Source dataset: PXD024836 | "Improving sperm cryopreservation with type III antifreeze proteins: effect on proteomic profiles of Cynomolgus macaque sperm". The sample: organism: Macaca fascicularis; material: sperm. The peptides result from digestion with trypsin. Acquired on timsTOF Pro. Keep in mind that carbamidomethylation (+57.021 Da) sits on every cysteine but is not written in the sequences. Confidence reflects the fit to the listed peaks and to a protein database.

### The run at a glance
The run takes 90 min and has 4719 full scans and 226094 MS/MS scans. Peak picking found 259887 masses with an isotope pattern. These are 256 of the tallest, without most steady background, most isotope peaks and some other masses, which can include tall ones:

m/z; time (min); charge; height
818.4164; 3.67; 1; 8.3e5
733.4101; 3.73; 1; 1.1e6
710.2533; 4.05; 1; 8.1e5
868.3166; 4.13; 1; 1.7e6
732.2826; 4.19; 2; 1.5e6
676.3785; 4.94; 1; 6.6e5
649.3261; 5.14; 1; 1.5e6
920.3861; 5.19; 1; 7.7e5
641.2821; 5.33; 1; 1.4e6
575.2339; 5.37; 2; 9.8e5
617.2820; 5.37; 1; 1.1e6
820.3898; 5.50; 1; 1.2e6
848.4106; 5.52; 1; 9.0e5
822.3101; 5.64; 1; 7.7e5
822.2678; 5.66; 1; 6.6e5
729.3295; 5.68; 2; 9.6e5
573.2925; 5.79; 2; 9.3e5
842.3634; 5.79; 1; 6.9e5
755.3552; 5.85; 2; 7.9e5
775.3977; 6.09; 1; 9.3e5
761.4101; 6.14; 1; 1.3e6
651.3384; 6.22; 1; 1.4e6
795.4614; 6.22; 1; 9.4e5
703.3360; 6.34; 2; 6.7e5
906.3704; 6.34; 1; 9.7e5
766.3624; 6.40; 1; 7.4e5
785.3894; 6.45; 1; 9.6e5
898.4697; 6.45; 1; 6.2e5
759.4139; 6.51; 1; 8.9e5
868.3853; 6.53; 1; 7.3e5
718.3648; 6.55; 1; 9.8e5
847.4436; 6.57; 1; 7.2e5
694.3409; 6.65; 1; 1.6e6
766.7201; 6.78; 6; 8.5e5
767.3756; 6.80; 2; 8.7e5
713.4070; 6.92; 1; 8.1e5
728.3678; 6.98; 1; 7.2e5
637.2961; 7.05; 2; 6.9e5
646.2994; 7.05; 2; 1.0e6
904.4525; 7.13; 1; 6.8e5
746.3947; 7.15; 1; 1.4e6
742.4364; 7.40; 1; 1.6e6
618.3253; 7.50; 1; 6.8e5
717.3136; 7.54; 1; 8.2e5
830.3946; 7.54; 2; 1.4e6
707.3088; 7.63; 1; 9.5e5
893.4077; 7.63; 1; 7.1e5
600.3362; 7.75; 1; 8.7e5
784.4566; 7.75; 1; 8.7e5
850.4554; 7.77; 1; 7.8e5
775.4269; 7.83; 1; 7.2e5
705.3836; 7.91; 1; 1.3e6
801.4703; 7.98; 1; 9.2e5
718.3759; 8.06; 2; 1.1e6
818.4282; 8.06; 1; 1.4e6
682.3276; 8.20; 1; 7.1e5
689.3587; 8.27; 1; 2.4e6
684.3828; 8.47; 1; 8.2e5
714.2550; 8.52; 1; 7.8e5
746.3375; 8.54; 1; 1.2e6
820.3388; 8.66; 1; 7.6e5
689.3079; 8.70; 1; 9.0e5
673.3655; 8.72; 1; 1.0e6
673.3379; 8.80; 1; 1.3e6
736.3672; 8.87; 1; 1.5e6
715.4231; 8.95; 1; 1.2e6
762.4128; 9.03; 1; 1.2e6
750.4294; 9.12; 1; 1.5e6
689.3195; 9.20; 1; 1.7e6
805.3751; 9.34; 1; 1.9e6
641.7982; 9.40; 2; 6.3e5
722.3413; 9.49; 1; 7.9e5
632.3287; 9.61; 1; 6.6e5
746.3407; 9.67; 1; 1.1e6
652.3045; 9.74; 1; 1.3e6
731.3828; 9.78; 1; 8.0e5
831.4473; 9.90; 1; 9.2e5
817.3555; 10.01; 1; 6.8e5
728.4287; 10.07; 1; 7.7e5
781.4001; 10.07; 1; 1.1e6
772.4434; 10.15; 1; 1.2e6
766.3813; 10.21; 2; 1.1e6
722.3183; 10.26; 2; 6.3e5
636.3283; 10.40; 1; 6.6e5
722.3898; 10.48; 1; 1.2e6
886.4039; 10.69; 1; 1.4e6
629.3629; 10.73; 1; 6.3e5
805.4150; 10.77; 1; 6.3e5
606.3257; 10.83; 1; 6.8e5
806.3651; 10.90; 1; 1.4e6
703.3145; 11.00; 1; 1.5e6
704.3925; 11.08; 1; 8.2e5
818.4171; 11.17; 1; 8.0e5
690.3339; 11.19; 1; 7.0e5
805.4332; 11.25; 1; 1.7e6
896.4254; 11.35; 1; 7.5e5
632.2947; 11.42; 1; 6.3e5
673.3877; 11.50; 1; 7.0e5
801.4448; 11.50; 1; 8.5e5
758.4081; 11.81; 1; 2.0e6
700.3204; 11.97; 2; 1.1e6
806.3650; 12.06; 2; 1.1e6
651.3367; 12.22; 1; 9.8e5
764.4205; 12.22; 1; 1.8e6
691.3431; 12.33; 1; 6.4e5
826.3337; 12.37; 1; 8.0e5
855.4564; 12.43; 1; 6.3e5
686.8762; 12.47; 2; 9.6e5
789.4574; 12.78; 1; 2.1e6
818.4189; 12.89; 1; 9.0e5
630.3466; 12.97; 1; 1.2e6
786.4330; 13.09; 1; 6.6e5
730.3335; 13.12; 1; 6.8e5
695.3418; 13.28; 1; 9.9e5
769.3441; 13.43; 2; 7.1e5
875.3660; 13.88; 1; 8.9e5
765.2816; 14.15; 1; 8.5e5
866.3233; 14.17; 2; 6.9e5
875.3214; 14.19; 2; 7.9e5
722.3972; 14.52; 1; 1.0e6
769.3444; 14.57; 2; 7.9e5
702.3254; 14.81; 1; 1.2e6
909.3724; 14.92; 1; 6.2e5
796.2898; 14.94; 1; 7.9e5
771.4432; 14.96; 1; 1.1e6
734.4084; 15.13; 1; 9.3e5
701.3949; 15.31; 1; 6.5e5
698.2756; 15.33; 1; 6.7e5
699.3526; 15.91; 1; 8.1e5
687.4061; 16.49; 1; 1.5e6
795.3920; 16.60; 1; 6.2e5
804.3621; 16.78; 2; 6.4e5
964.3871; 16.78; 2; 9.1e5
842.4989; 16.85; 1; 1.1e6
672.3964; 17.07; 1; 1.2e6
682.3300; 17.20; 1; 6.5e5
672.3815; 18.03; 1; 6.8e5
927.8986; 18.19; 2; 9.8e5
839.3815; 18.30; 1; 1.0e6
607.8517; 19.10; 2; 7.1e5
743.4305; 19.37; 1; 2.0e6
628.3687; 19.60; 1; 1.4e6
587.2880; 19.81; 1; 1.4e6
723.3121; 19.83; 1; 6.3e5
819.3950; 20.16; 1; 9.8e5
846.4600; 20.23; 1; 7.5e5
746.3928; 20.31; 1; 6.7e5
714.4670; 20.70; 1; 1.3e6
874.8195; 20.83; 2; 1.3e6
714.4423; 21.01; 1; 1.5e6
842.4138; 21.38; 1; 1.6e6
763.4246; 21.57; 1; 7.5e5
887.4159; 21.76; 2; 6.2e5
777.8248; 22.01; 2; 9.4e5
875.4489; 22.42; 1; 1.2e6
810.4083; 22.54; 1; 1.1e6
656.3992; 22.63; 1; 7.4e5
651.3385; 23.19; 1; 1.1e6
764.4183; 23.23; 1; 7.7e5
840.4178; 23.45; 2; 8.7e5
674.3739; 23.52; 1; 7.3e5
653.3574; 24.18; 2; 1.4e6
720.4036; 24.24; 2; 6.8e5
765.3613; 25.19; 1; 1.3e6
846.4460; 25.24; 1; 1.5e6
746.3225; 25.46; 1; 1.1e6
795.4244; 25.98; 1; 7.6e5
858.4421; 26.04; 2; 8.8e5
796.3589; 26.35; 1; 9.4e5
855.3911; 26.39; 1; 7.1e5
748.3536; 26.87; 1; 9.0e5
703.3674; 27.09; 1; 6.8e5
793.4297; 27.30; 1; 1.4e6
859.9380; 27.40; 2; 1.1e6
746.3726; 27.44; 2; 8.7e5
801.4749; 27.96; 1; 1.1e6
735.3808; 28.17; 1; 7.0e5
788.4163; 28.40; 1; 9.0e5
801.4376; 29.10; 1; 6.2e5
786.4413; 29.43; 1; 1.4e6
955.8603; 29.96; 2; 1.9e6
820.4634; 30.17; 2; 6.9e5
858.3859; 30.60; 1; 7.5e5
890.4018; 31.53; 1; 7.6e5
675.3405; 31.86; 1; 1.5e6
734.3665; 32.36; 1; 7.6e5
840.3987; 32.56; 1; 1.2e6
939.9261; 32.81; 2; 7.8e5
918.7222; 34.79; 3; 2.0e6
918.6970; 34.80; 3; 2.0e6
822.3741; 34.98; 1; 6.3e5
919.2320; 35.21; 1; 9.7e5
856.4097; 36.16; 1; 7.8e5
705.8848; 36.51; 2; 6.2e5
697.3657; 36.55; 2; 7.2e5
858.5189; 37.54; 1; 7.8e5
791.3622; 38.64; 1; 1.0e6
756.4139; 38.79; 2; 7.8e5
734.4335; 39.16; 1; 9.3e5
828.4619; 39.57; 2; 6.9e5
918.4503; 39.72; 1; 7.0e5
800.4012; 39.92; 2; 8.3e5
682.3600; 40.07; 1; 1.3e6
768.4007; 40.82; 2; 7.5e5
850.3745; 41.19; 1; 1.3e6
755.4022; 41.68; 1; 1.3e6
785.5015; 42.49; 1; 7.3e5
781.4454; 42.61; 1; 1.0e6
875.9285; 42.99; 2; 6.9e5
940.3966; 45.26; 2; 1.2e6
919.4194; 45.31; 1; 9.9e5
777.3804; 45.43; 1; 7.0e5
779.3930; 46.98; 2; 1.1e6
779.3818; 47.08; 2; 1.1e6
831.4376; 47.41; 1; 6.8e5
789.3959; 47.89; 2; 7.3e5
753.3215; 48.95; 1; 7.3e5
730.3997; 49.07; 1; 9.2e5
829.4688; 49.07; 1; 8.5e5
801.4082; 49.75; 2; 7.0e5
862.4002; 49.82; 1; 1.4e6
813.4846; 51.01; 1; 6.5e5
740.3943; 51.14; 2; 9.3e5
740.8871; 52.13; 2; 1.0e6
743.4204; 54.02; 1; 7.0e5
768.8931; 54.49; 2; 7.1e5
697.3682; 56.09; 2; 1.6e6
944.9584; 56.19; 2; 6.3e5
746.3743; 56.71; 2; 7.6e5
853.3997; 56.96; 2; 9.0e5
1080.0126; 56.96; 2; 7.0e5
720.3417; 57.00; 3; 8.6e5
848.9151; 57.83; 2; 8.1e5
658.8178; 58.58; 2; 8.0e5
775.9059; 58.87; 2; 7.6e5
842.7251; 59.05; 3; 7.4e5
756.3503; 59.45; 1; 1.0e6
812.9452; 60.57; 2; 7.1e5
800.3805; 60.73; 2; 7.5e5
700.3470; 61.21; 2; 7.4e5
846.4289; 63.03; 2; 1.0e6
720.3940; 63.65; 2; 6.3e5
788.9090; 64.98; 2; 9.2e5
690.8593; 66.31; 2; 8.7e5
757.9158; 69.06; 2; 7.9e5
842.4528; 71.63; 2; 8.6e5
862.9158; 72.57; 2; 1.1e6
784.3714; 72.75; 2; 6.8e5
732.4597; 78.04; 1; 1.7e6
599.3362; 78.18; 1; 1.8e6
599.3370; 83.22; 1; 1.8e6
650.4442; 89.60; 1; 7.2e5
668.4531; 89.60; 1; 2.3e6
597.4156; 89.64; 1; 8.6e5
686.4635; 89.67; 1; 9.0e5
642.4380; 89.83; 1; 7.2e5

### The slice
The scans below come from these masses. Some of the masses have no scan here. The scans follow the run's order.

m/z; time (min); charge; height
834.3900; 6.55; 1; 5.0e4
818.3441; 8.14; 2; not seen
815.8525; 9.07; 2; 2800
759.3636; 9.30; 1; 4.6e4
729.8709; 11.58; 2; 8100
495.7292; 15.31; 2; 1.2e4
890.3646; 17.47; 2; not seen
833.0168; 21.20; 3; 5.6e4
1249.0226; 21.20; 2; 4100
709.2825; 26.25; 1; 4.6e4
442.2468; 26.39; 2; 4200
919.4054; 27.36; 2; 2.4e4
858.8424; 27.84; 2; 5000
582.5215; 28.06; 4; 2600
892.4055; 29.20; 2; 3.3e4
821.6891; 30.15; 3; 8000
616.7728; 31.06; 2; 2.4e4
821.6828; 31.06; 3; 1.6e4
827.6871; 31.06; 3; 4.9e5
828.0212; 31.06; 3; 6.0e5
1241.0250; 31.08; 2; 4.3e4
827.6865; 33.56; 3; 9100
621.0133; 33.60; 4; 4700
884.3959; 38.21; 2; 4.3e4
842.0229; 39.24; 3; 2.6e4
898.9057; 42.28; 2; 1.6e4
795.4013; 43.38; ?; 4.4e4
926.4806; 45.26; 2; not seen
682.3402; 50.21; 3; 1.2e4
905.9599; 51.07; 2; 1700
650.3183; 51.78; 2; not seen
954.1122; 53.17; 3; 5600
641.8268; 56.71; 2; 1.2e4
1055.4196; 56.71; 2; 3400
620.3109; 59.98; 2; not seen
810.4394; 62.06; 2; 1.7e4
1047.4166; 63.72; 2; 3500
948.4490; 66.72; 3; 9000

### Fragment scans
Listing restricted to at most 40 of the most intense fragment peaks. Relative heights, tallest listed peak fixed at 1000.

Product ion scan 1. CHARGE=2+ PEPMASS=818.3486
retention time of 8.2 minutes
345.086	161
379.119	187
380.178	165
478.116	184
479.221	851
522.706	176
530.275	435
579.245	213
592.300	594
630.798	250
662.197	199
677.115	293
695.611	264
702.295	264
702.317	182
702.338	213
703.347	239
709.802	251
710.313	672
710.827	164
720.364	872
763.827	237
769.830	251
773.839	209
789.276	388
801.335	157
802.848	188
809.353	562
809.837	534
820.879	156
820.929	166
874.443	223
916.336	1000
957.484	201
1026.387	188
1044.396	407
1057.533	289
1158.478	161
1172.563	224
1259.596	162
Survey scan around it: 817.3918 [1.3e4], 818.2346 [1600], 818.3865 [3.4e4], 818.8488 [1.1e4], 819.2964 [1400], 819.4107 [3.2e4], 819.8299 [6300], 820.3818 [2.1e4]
Potential peptides: {"TDCSDTHVQLTCAK": "99%"}
Peak annotations: y4 at 479.221, y5 at 592.300, y6 at 720.364, y9 at 1057.533, y10 at 1172.563, y11 at 1259.596, y12^2 at 710.313, b8 at 916.336, b9 at 1044.396, b9^2 at 522.706, b10^2 at 579.245, y6-NH3 at 703.347, b6-H2O at 662.197, b9-H2O at 1026.387, precursor-H2O^2 at 809.353, precursor-NH3^2 at 809.837, int(DCSD) at 478.116

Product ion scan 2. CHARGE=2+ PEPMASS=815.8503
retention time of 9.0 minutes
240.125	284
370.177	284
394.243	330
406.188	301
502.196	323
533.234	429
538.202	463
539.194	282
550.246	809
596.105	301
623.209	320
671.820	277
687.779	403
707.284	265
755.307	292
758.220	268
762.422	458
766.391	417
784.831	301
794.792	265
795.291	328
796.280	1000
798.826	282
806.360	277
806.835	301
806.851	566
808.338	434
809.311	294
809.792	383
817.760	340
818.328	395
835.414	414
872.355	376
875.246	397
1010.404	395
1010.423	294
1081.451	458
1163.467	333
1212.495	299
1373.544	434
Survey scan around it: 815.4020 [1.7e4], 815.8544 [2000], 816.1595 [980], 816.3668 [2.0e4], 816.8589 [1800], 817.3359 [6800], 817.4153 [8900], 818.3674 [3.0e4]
Potential peptides: {"KEYEATLEECCAK": "99%"}
Peak annotations: y4 at 538.202, y6 at 796.280, y8 at 1010.423, y9 at 1081.451, y11 at 1373.544, b4 at 550.246, b7 at 835.414, b11^2 at 707.284, precursor-H2O^2 at 806.851

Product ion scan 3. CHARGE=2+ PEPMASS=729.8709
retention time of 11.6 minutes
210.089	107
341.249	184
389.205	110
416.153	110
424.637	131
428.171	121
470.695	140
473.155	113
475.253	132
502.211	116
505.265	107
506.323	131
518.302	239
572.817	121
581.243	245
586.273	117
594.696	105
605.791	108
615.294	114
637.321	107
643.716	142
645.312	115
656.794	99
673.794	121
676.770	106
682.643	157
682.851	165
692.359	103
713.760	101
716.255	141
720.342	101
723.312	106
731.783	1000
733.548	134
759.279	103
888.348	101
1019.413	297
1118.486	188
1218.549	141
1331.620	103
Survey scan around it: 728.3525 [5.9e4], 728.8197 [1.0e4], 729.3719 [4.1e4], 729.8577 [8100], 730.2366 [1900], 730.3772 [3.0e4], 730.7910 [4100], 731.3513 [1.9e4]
Potential peptides: not identified

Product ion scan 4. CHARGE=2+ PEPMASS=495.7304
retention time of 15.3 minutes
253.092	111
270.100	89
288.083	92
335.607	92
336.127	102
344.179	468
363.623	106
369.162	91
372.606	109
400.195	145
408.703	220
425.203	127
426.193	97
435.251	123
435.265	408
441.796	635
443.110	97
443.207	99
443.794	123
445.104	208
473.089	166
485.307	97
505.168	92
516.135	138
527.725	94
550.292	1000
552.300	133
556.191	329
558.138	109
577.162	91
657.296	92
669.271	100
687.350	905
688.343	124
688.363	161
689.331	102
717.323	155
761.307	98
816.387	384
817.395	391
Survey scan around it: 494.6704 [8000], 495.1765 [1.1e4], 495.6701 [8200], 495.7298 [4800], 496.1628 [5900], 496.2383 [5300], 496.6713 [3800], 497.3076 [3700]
Potential peptides: {"SSEHDIFR": "99%"}
Peak annotations: y3 at 435.265, y4 at 550.292, y5 at 687.350, y5^2 at 344.179, y6 at 816.387, y6^2 at 408.703, b5 at 556.191, b6 at 669.271, y7-H2O^2 at 443.207, y6 13C at 817.395

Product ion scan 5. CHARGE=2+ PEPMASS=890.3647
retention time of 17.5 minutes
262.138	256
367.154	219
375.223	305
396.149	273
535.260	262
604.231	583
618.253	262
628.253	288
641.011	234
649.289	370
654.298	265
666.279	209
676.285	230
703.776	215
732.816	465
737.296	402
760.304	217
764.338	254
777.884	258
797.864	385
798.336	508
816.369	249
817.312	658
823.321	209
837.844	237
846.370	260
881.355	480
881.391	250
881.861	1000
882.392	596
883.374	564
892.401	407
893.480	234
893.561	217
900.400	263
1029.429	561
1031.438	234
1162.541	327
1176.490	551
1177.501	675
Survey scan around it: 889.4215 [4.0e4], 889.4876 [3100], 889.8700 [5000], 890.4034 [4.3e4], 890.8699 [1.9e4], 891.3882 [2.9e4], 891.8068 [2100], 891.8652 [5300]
Potential peptides: {"ADECKFEHNNCLDK": "99%"}
Peak annotations: y2 at 262.138, y3 at 375.223, y4 at 535.260, y5 at 649.289, y7 at 900.400, y8 at 1029.429, y9 at 1176.490, y11^2 at 732.816, b5 at 604.231, b13^2 at 817.312, y7-H2O at 882.392, y7-NH3 at 883.374, precursor-H2O^2 at 881.355, precursor-NH3^2 at 881.861, y9 13C at 1177.501

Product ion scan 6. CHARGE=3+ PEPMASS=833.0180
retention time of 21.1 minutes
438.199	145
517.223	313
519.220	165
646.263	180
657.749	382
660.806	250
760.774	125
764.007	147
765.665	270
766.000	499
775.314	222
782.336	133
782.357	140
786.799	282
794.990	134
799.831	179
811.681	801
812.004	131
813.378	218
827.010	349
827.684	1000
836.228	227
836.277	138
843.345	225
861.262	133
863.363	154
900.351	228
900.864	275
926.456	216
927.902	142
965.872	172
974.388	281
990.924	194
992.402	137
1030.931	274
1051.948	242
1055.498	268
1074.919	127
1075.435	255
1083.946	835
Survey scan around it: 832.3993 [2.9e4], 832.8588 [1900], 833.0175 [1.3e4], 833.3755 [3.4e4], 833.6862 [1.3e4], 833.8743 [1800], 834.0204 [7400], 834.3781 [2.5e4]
Potential peptides: {"SDKGEEQCQDHQELDFISGM(+15.99)K": "99%"}
Peak annotations: y4 at 438.199, y7 at 813.378, y8 at 926.456, y9 at 1055.498, y11^2 at 660.806, y13^2 at 782.357, y16^2 at 990.924, y18^2 at 1083.946, y19^3 at 765.665, b5 at 517.223, b6 at 646.263, b11^2 at 657.749, b15^2 at 900.351, y18-CH4SO^2 at 1051.948, y18-NH3^2 at 1075.435, precursor-CH4SO^3 at 811.681, precursor-H2O^3 at 827.010, y19^3 13C at 766.000

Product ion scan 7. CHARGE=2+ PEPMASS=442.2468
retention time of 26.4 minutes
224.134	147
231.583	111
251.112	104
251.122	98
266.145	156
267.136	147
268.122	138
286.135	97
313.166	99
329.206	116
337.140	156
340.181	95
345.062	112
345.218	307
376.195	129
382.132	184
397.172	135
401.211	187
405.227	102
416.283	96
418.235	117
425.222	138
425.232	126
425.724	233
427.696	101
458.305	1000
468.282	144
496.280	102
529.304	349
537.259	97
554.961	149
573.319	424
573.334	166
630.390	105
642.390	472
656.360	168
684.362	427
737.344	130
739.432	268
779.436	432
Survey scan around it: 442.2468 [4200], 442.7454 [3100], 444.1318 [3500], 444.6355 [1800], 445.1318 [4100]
Potential peptides: no reliable match

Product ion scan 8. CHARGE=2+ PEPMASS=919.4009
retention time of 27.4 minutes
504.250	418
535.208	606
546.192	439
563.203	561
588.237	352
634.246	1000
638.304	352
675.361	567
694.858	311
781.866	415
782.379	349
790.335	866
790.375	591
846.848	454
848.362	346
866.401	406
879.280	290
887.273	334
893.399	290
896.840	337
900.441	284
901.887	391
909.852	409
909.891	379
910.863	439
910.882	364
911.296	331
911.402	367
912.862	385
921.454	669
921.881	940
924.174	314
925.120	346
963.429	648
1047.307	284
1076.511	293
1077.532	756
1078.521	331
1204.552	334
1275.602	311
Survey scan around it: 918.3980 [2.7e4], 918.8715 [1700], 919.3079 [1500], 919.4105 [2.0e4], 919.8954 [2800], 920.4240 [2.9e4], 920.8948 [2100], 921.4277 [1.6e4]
Potential peptides: {"CDSSLAELGDDKLGDDK": "65%"}
Peak annotations: y6 at 675.361, y7 at 790.375, y11 at 1204.552, y12 at 1275.602, y12^2 at 638.304, y13^2 at 694.858, y15^2 at 781.866, b5 at 563.203, b6 at 634.246, precursor-NH3^2 at 910.882

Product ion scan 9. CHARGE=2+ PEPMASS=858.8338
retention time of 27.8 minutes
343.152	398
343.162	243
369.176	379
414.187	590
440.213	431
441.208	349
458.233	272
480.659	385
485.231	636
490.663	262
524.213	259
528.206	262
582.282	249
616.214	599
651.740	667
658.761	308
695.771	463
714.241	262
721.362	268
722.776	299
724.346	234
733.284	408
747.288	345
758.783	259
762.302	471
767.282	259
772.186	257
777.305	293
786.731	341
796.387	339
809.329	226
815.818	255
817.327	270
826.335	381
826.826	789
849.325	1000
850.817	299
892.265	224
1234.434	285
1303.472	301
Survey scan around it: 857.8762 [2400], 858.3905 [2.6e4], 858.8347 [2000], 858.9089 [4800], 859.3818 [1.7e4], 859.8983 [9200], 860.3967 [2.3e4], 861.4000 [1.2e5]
Potential peptides: unknown

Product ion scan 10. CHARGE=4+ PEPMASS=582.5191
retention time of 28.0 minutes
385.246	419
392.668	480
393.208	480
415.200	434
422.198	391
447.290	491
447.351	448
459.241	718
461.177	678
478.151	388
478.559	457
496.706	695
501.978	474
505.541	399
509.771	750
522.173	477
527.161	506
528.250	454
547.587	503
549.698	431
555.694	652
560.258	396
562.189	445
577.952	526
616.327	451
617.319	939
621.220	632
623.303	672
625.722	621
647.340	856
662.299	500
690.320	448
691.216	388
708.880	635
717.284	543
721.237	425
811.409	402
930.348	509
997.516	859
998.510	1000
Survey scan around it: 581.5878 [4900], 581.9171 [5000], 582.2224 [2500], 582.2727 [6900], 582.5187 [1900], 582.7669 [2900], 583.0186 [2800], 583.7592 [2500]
Potential peptides: {"WDYNEGEVTHVGVGHSGNITR": "50%"}
Peak annotations: y6 at 647.340, y10 at 997.516, y12^2 at 617.319, y14-NH3^2 at 708.880, b4-NH3 at 562.189

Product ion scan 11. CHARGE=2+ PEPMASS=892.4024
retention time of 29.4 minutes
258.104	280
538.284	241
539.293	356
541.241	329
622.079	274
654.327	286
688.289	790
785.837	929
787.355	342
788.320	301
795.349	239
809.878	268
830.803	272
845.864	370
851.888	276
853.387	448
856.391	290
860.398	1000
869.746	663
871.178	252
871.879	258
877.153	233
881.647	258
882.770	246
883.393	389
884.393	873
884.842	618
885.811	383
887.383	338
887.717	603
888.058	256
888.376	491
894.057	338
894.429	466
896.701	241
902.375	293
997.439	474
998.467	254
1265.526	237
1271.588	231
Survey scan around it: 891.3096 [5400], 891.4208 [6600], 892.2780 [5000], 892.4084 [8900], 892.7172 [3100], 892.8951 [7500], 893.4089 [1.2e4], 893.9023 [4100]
Potential peptides: no reliable match

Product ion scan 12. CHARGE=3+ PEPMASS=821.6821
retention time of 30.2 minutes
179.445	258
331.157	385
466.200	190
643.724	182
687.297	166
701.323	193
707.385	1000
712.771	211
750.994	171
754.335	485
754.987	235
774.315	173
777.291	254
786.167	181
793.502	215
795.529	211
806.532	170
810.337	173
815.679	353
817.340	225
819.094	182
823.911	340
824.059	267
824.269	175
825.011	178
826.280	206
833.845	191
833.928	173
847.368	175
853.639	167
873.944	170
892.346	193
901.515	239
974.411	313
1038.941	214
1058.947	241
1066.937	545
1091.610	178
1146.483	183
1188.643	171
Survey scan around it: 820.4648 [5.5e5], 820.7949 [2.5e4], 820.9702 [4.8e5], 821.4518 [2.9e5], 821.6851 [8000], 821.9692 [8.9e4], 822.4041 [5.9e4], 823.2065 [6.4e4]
Potential peptides: {"SDKGEEQCQD(-18.01)HQELDFISGMK": "30%"}
Peak annotations: y12^2 at 701.323, y18^2 at 1066.937, b3 at 331.157, b7 at 774.315, b12^2 at 712.771, b13^2 at 777.291, b14^2 at 833.845, precursor-H2O^3 at 815.679

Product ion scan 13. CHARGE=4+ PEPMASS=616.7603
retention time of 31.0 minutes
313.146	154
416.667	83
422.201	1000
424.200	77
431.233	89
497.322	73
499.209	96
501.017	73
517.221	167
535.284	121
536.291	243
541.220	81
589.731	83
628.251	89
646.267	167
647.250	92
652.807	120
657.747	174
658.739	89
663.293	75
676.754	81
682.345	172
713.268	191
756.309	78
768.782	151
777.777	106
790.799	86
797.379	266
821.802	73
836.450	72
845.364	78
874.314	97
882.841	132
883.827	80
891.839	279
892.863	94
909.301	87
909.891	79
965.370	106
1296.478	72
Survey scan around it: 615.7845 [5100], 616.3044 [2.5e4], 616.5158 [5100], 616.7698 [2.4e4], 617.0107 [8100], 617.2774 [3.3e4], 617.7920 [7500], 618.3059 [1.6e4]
Potential peptides: {"SDKGEEQCQDHQ(-17.03)ELDFISGMK": "25%", "SDKGEEQCQ(-17.03)DHQELDFISGMK": "10%"}
Peak annotations (first sequence): y4 at 422.201, y5 at 535.284, y6 at 682.345, y7 at 797.379, y15^2 at 909.891, b5 at 517.221, b6 at 646.267, b11^2 at 657.747, b12^2 at 713.268, b13^2 at 777.777, b15^2 at 891.839, b16^2 at 965.370, b3-H2O at 313.146, b5-H2O at 499.209, b6-H2O at 628.251, b7-H2O at 756.309, b11-H2O at 1296.478, b13-H2O^2 at 768.782, b15-H2O^2 at 882.841

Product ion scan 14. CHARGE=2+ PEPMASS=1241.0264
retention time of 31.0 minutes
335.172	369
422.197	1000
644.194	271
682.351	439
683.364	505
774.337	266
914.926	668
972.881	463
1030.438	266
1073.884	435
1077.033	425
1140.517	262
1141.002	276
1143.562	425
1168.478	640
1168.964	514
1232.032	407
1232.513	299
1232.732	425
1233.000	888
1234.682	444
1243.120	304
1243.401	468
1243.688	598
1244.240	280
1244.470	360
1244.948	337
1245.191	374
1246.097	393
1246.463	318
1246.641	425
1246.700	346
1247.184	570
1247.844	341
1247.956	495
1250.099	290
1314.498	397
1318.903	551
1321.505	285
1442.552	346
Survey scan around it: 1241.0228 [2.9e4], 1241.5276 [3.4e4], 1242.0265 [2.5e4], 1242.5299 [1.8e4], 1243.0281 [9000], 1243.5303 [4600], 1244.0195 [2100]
Potential peptides: {"SDKGEEQCQDHQELDFISGMK": "90%"}
Peak annotations: y3 at 335.172, y6 at 682.351, b7 at 774.337, b11 at 1314.498, b12 at 1442.552, b17^2 at 1030.438, precursor-H2O^2 at 1232.032, precursor-NH3^2 at 1232.513

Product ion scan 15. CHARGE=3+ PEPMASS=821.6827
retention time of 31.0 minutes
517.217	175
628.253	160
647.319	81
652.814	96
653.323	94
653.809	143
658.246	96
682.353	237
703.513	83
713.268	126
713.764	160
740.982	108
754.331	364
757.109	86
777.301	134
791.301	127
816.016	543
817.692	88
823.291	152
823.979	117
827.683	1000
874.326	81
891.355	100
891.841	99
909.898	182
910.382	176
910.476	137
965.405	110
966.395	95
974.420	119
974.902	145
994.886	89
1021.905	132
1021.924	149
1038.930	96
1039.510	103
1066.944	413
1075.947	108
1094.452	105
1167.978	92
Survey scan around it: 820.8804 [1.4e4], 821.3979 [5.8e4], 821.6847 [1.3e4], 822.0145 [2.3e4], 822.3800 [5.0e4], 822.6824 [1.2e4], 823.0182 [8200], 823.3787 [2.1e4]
Potential peptides: {"SDKGEE(-18.01)QCQDHQELDFISGMK": "25%", "SDKGE(-18.01)EQCQDHQELDFISGMK": "5%"}
Peak annotations (first sequence): y6 at 682.353, y8 at 910.476, y9 at 1039.510, y11^2 at 652.814, y18^2 at 1066.944, y19^3 at 754.331, b5 at 517.217, b6 at 628.253, b13^2 at 777.301, b15^2 at 891.355, y15-NH3^2 at 909.898, y16-NH3^2 at 965.405, precursor-NH3^3 at 816.016

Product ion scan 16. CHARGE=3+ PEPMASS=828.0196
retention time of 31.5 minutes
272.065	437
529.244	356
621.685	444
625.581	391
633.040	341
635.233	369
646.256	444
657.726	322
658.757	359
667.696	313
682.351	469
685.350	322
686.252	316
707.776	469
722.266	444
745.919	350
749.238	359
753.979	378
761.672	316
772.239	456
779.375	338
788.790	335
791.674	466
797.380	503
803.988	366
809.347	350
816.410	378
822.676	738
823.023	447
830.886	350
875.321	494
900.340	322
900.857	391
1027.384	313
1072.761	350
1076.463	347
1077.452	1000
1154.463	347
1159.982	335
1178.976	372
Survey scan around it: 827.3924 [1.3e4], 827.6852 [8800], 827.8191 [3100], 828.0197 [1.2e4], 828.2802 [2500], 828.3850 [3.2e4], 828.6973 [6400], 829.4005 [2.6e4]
Potential peptides: {"SDKGEEQCQDHQELDFISGMK with an M+1 precursor": "55%"}
Peak annotations: y6 at 682.351, y7 at 797.380, b6 at 646.256, y7-H2O at 779.375

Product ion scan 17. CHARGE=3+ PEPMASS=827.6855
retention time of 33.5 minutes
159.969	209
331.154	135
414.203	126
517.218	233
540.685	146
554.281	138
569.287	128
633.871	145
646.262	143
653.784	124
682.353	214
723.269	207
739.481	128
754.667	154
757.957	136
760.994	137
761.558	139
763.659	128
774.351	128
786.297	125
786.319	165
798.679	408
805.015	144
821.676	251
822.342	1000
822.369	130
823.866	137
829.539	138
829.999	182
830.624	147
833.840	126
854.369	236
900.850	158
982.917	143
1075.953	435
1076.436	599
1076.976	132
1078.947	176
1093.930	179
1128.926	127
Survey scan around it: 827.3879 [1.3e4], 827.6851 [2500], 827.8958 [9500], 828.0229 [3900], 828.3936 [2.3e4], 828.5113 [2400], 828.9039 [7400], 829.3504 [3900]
Against scan 6, this peptide measures about 16.00 Da lighter. Recurring here: scan 6's b5 and b6. Moved by the same mass, divided by the ion's charge: that scan's y13^2 to 774.351, y16^2 to 982.917, y18^2 to 1075.953.
Potential peptides: {"SDKGEEQCQDHQELDFISGMK": "90%"}
Peak annotations: y6 at 682.353, y13^2 at 774.351, y14^2 at 854.369, y16^2 at 982.917, y18^2 at 1075.953, y20^3 at 798.679, b5 at 517.218, b6 at 646.262, b13^2 at 786.297, b14-H2O^2 at 833.840, b19-NH3^2 at 1093.930, precursor-H2O^3 at 821.676

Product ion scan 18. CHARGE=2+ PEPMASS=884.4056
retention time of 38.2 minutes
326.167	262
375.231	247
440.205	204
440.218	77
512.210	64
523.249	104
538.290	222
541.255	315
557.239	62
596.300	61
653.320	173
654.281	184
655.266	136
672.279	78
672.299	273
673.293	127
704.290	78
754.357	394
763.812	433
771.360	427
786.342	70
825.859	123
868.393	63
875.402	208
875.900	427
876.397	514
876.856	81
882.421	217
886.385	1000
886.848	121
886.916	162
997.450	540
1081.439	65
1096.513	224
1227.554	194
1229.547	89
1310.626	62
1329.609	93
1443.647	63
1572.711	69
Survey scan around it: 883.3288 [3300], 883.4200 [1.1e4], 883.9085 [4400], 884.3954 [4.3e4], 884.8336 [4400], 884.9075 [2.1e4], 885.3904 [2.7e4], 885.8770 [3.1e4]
Potential peptides: {"PVENTMVDQTDYSIR": "99%"}
Peak annotations: y3 at 375.231, y4 at 538.290, y5 at 653.320, y6 at 754.357, y7 at 882.421, y8 at 997.450, y9 at 1096.513, y10 at 1227.554, y13^2 at 786.342, b3 at 326.167, b4 at 440.205, b5 at 541.255, b6 at 672.299, b7 at 771.360, b8 at 886.385, b5-H2O at 523.249, b6-H2O at 654.281, b6-NH3 at 655.266, precursor-H2O^2 at 875.402, precursor-NH3^2 at 875.900, precursor-NH3^2 13C at 876.397

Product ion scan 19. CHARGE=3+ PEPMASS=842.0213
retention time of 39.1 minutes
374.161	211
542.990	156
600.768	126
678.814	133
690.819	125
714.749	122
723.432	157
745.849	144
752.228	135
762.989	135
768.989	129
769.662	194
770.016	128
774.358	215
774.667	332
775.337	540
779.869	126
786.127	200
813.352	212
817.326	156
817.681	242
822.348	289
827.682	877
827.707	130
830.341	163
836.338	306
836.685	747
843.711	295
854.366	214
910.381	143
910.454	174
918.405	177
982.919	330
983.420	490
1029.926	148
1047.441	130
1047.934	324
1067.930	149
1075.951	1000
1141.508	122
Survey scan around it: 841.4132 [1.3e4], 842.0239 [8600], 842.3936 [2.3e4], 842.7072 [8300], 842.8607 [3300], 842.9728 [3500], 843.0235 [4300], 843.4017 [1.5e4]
Potential peptides: {"SDK(+43.01)GEEQCQDHQELDFISGMK": "30%", "(+43.01)-SDKGEEQCQDHQELDFISGMK": "10%"}
Peak annotations (first sequence): y8 at 910.454, y13^2 at 774.358, y14^2 at 854.366, y15^2 at 918.405, y16^2 at 982.919, y17^2 at 1047.441, y18^2 at 1075.951, y19^3 at 774.667, b3 at 374.161, b7 at 817.326, precursor-NH3^3 at 836.338, y16^2 13C at 983.420

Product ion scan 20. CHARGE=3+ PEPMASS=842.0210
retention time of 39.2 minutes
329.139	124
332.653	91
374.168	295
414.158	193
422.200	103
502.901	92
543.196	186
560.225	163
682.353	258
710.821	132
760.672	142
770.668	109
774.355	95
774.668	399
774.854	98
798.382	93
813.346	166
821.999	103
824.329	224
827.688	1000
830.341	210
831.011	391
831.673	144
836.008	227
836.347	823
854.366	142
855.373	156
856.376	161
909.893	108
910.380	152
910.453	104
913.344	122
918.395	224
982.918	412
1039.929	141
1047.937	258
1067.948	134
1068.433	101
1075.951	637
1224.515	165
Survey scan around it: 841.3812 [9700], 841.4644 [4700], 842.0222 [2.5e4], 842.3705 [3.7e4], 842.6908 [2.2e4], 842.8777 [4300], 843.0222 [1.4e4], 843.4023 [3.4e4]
Potential peptides: {"SDK(+43.01)GEEQCQDHQELDFISGMK": "35%", "(+43.01)-SDKGEEQCQDHQELDFISGMK": "5%"}
Peak annotations (first sequence): y4 at 422.200, y6 at 682.353, y8 at 910.453, y13^2 at 774.355, y14^2 at 854.366, y15^2 at 918.395, y16^2 at 982.918, y18^2 at 1075.951, y19^3 at 774.668, b3 at 374.168, b5 at 560.225, y15-NH3^2 at 909.893, b4-NH3 at 414.158, b5-NH3 at 543.196, b15-NH3^2 at 913.344, precursor-H2O^3 at 836.008, precursor-NH3^3 at 836.347, y13^2 13C at 774.854

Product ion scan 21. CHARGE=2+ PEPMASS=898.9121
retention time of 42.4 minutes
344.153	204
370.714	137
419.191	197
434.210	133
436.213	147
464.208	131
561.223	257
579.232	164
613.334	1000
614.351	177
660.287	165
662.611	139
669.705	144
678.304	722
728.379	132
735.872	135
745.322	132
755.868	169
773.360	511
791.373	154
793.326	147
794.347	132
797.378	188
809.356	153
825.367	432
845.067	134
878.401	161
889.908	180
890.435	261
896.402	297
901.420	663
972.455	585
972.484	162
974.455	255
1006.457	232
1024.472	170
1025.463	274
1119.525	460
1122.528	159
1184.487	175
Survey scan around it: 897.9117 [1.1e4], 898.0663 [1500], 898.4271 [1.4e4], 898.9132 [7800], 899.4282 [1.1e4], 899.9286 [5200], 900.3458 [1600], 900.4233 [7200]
Potential peptides: {"GGTFTDVFAQCPGGQVR": "99%"}
Peak annotations: y6 at 613.334, y7 at 773.360, y8 at 901.420, y9 at 972.455, y10 at 1119.525, y14^2 at 791.373, b5 at 464.208, b6 at 579.232, b7 at 678.304, b8 at 825.367, b9 at 896.402, b11 at 1184.487, b6-H2O at 561.223, b7-H2O at 660.287, b9-H2O at 878.401, b10-H2O at 1006.457, a5 at 436.213, a8 at 797.378, precursor-H2O^2 at 889.908

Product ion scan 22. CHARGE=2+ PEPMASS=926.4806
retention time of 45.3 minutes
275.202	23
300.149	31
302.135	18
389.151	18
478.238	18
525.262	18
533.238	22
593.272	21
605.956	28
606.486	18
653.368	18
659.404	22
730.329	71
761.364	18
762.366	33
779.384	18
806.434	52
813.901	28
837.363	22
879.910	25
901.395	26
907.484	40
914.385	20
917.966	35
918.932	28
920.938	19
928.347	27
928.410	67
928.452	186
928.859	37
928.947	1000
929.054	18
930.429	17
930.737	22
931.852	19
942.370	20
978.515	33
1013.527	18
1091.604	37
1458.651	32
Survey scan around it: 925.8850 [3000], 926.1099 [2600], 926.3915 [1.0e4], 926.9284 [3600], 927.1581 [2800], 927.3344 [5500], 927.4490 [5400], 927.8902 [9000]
Potential peptides: {"IICCTLIATPVGYDKK": "90%"}
Peak annotations: y2 at 275.202, y7 at 806.434, y8 at 907.484, y9 at 978.515, y10 at 1091.604, y12^2 at 653.368, b6 at 761.364, precursor-NH3^2 at 917.966

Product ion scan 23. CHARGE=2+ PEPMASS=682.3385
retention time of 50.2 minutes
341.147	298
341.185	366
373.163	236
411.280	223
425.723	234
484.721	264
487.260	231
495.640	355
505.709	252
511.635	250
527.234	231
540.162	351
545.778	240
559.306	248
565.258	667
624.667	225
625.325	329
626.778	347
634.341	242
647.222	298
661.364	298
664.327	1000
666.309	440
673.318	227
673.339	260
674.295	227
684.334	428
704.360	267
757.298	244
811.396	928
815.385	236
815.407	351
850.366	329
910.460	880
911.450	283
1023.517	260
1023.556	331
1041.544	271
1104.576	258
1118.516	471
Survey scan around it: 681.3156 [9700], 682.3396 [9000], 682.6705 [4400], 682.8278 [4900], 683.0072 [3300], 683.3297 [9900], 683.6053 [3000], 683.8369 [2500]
Potential peptides: {"NPEIVFVADMTK": "99%"}
Peak annotations: y5 at 565.258, y6 at 664.327, y7 at 811.396, y8 at 910.460, y9 at 1023.556, y11^2 at 625.325, b3 at 341.147, precursor-H2O^2 at 673.339

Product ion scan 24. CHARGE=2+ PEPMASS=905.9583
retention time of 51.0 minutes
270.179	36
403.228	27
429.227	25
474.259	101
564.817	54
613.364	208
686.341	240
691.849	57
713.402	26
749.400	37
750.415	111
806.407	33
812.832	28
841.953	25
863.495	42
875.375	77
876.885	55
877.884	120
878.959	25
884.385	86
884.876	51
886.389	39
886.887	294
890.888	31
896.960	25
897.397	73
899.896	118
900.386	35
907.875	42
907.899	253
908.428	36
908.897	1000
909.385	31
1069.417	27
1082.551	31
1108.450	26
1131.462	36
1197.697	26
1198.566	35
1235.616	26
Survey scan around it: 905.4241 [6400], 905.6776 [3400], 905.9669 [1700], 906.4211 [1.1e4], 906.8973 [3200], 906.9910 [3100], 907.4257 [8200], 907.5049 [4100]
Potential peptides: {"SLDIFDEQLHPLAQGK": "90%"}
Peak annotations: y4 at 403.228, y6 at 613.364, y7 at 750.415, y8 at 863.495, y11 at 1235.616, y12^2 at 691.849, b4 at 429.227, b10 at 1198.566, precursor-H2O^2 at 896.960

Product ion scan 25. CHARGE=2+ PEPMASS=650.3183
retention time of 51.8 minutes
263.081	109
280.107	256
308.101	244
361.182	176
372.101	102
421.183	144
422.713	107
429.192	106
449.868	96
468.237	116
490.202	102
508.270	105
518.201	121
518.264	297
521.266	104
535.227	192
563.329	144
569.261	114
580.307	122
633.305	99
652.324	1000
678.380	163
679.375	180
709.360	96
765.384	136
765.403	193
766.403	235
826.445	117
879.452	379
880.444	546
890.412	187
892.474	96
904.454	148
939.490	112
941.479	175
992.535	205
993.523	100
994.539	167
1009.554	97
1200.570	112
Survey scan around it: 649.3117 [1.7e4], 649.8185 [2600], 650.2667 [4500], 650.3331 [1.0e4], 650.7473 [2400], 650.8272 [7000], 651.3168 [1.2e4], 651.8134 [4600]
Potential peptides: {"CFLNLPSSFSK": "99%"}
Peak annotations: y4 at 468.237, y6 at 652.324, y7 at 765.403, y8 at 879.452, y9 at 992.535, b2 at 308.101, b3 at 421.183, b4 at 535.227, b4-NH3 at 518.201, a2 at 280.107

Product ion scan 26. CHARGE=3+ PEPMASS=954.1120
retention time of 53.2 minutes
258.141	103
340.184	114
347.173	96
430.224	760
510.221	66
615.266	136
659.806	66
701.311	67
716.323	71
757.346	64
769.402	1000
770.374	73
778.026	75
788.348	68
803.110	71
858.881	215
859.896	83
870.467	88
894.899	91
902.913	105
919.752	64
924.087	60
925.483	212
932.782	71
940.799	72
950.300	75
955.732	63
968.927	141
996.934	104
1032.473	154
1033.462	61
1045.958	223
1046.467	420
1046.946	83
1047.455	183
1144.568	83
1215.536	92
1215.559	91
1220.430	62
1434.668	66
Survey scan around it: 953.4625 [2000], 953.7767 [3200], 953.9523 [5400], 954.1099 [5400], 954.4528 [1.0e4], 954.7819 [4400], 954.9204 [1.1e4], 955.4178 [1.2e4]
Potential peptides: {"TPHCFLTDQ(+0.98)GAAQFAAAM(+15.99)GVPEIPGEK": "40%", "TPHCFLTDQGAAQFAAAM(+15.99)GVPEIPGEK with an M+1 precursor": "30%"}
Peak annotations (first sequence): y4 at 430.224, y7 at 769.402, y9 at 925.483, b11^2 at 615.266, b14^2 at 788.348, b17^2 at 894.899, b19^2 at 996.934, b20^2 at 1046.467, y2-H2O at 258.141, precursor-CH4SO^3 at 932.782, int(PEI) at 340.184, int(AQF) at 347.173

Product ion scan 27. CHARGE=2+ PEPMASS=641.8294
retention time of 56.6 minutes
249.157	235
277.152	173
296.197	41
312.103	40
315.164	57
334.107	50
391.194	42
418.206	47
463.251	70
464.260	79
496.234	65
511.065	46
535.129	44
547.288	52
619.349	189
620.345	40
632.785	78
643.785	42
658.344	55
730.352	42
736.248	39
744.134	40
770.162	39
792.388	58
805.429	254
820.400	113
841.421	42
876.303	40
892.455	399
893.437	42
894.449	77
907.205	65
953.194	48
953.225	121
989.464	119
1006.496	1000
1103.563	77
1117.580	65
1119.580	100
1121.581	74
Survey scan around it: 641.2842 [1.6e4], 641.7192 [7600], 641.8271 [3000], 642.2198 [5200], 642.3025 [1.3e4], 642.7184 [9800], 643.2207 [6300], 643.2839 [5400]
Potential peptides: {"YLNSWRPSLF": "99%"}
Peak annotations: y4 at 463.251, y5 at 619.349, y6 at 805.429, y7 at 892.455, y8 at 1006.496, y9 at 1119.580, b2 at 277.152, b3 at 391.194, b6 at 820.400, b9 at 1117.580, y8-NH3 at 989.464, a2 at 249.157, int(LNS) at 315.164

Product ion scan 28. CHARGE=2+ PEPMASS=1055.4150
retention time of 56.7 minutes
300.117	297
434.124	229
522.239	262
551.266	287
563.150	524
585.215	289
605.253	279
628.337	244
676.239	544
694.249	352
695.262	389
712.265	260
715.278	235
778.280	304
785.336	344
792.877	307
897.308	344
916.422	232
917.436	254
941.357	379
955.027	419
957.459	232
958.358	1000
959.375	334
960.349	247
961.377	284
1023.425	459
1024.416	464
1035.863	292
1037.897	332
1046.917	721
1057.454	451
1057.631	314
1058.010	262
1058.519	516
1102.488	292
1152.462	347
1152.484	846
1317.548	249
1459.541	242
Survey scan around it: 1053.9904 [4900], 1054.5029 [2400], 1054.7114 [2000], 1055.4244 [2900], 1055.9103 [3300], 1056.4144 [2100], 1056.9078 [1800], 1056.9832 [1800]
Potential peptides: {"CGTDM(+15.99)ITYPNECTLCMK": "60%"}
Peak annotations: y4 at 551.266, y9 at 1152.484, b6 at 694.249, b8 at 958.358, b5-H2O at 563.150, b6-H2O at 676.239, precursor-CH4SO^2 at 1023.425, precursor-NH3^2 at 1046.917

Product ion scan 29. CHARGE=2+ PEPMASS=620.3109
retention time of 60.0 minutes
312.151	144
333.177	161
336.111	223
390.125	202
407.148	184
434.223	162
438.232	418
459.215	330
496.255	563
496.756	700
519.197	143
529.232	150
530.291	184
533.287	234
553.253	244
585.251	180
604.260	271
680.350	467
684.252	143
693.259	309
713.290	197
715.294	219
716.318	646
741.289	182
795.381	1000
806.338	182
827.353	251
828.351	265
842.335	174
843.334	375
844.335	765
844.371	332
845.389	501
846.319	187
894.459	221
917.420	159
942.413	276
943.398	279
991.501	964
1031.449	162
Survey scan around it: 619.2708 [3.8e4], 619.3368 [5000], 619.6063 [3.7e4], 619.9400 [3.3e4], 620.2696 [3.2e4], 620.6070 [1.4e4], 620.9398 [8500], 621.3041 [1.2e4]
Potential peptides: {"TFPVDFVTADK": "99%"}
Peak annotations: y3 at 333.177, y4 at 434.223, y5 at 533.287, y6 at 680.350, y7 at 795.381, y8 at 894.459, y9 at 991.501, y9^2 at 496.255, int(PVD) at 312.151, y9^2 13C at 496.756

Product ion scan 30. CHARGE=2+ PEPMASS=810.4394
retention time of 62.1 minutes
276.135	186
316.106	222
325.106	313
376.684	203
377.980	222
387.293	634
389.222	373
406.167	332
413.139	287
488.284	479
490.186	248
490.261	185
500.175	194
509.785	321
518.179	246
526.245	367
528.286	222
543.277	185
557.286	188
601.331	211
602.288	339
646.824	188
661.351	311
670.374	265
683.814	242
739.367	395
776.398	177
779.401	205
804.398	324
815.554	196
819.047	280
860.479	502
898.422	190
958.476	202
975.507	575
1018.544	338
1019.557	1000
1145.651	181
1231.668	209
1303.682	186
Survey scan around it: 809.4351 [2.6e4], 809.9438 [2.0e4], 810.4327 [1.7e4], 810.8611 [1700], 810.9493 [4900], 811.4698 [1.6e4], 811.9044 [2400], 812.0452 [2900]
Potential peptides: {"IFQVNPFLTQVTGR": "50%"}
Peak annotations: y6 at 661.351, y9 at 1018.544, y9^2 at 509.785, y11 at 1231.668, b3 at 389.222, b4 at 488.284, y5-NH3 at 543.277

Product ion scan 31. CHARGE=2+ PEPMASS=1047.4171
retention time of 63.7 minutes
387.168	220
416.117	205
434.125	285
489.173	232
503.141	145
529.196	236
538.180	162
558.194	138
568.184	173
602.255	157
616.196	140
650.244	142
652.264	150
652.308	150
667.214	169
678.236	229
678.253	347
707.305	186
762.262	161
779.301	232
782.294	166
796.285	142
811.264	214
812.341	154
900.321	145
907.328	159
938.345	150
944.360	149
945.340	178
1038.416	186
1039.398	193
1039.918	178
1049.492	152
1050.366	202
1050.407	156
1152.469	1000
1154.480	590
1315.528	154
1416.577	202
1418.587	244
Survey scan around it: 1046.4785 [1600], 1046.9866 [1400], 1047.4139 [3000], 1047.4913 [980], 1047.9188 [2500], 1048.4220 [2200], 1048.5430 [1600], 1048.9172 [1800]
Potential peptides: {"CGTDMITYPNECTLCMK": "90%"}
Peak annotations: y5 at 652.308, y6 at 812.341, y9 at 1152.469, y10 at 1315.528, y11 at 1416.577, b4 at 434.125, b6 at 678.253, b7 at 779.301, b9 at 1039.398, b4-H2O at 416.117, precursor-H2O^2 at 1038.416

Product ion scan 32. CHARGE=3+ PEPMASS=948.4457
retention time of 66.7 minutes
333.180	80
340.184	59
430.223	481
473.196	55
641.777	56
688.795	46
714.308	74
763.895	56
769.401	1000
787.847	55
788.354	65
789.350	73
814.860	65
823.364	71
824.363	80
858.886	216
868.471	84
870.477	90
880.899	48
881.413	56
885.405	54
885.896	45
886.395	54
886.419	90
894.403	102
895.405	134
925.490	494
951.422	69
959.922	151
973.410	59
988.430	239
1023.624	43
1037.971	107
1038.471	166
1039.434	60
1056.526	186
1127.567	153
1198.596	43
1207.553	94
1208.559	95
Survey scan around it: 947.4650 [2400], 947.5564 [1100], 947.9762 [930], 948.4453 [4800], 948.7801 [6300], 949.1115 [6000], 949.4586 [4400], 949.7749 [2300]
Potential peptides: {"TPHCFLTDQGAAQFAAAMGVPEIPGEK": "90%"}
Peak annotations: y4 at 430.223, y7 at 769.401, y8 at 868.471, y9 at 925.490, y10 at 1056.526, y11 at 1127.567, y12 at 1198.596, b13^2 at 714.308, b14^2 at 787.847, b15^2 at 823.364, b16^2 at 858.886, b17^2 at 894.403, b18^2 at 959.922, b19^2 at 988.430, b20^2 at 1037.971, b23^2 at 1207.553, b12-NH3^2 at 641.777, b15-NH3^2 at 814.860, b17-H2O^2 at 885.405, b17-NH3^2 at 885.896, int(PEI) at 340.184, b14^2 13C at 788.354, b17-NH3^2 13C at 886.395, b20^2 13C at 1038.471

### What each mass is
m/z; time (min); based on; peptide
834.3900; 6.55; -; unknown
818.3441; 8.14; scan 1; TDCSDTHVQLTCAK
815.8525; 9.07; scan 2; KEYEATLEECCAK
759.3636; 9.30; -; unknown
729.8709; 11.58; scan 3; unknown
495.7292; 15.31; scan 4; SSEHDIFR
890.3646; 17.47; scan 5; ADECKFEHNNCLDK
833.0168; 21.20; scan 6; SDKGEEQCQDHQELDFISGM(+15.99)K
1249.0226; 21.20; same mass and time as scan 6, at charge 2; SDKGEEQCQDHQELDFISGM(+15.99)K
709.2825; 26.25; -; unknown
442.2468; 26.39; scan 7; unknown
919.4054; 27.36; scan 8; CDSSLAELGDDKLGDDK (uncertain)
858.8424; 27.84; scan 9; unknown
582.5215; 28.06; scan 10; WDYNEGEVTHVGVGHSGNITR (only a guess)
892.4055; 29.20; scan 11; unknown
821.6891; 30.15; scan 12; SDKGEEQCQD(-18.01)HQELDFISGMK (only a guess)
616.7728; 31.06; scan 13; SDKGEEQCQDHQ(-17.03)ELDFISGMK (only a guess)
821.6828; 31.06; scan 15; SDKGEE(-18.01)QCQDHQELDFISGMK (only a guess)
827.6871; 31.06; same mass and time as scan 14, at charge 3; SDKGEEQCQDHQELDFISGMK
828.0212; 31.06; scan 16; SDKGEEQCQDHQELDFISGMK with an M+1 precursor (uncertain)
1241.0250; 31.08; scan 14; SDKGEEQCQDHQELDFISGMK
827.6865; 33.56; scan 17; SDKGEEQCQDHQELDFISGMK
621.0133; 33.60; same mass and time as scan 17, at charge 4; SDKGEEQCQDHQELDFISGMK
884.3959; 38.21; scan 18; PVENTMVDQTDYSIR
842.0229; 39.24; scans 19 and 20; SDK(+43.01)GEEQCQDHQELDFISGMK (only a guess)
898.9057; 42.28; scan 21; GGTFTDVFAQCPGGQVR
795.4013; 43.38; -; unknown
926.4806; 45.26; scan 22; IICCTLIATPVGYDKK
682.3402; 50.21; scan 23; NPEIVFVADMTK
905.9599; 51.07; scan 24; SLDIFDEQLHPLAQGK
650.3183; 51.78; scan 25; CFLNLPSSFSK
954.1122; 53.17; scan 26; TPHCFLTDQ(+0.98)GAAQFAAAM(+15.99)GVPEIPGEK (only a guess)
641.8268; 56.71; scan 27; YLNSWRPSLF
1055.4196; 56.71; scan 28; CGTDM(+15.99)ITYPNECTLCMK (uncertain)
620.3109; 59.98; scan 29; TFPVDFVTADK
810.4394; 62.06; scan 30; IFQVNPFLTQVTGR (only a guess)
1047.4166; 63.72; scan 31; CGTDMITYPNECTLCMK
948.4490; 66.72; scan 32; TPHCFLTDQGAAQFAAAMGVPEIPGEK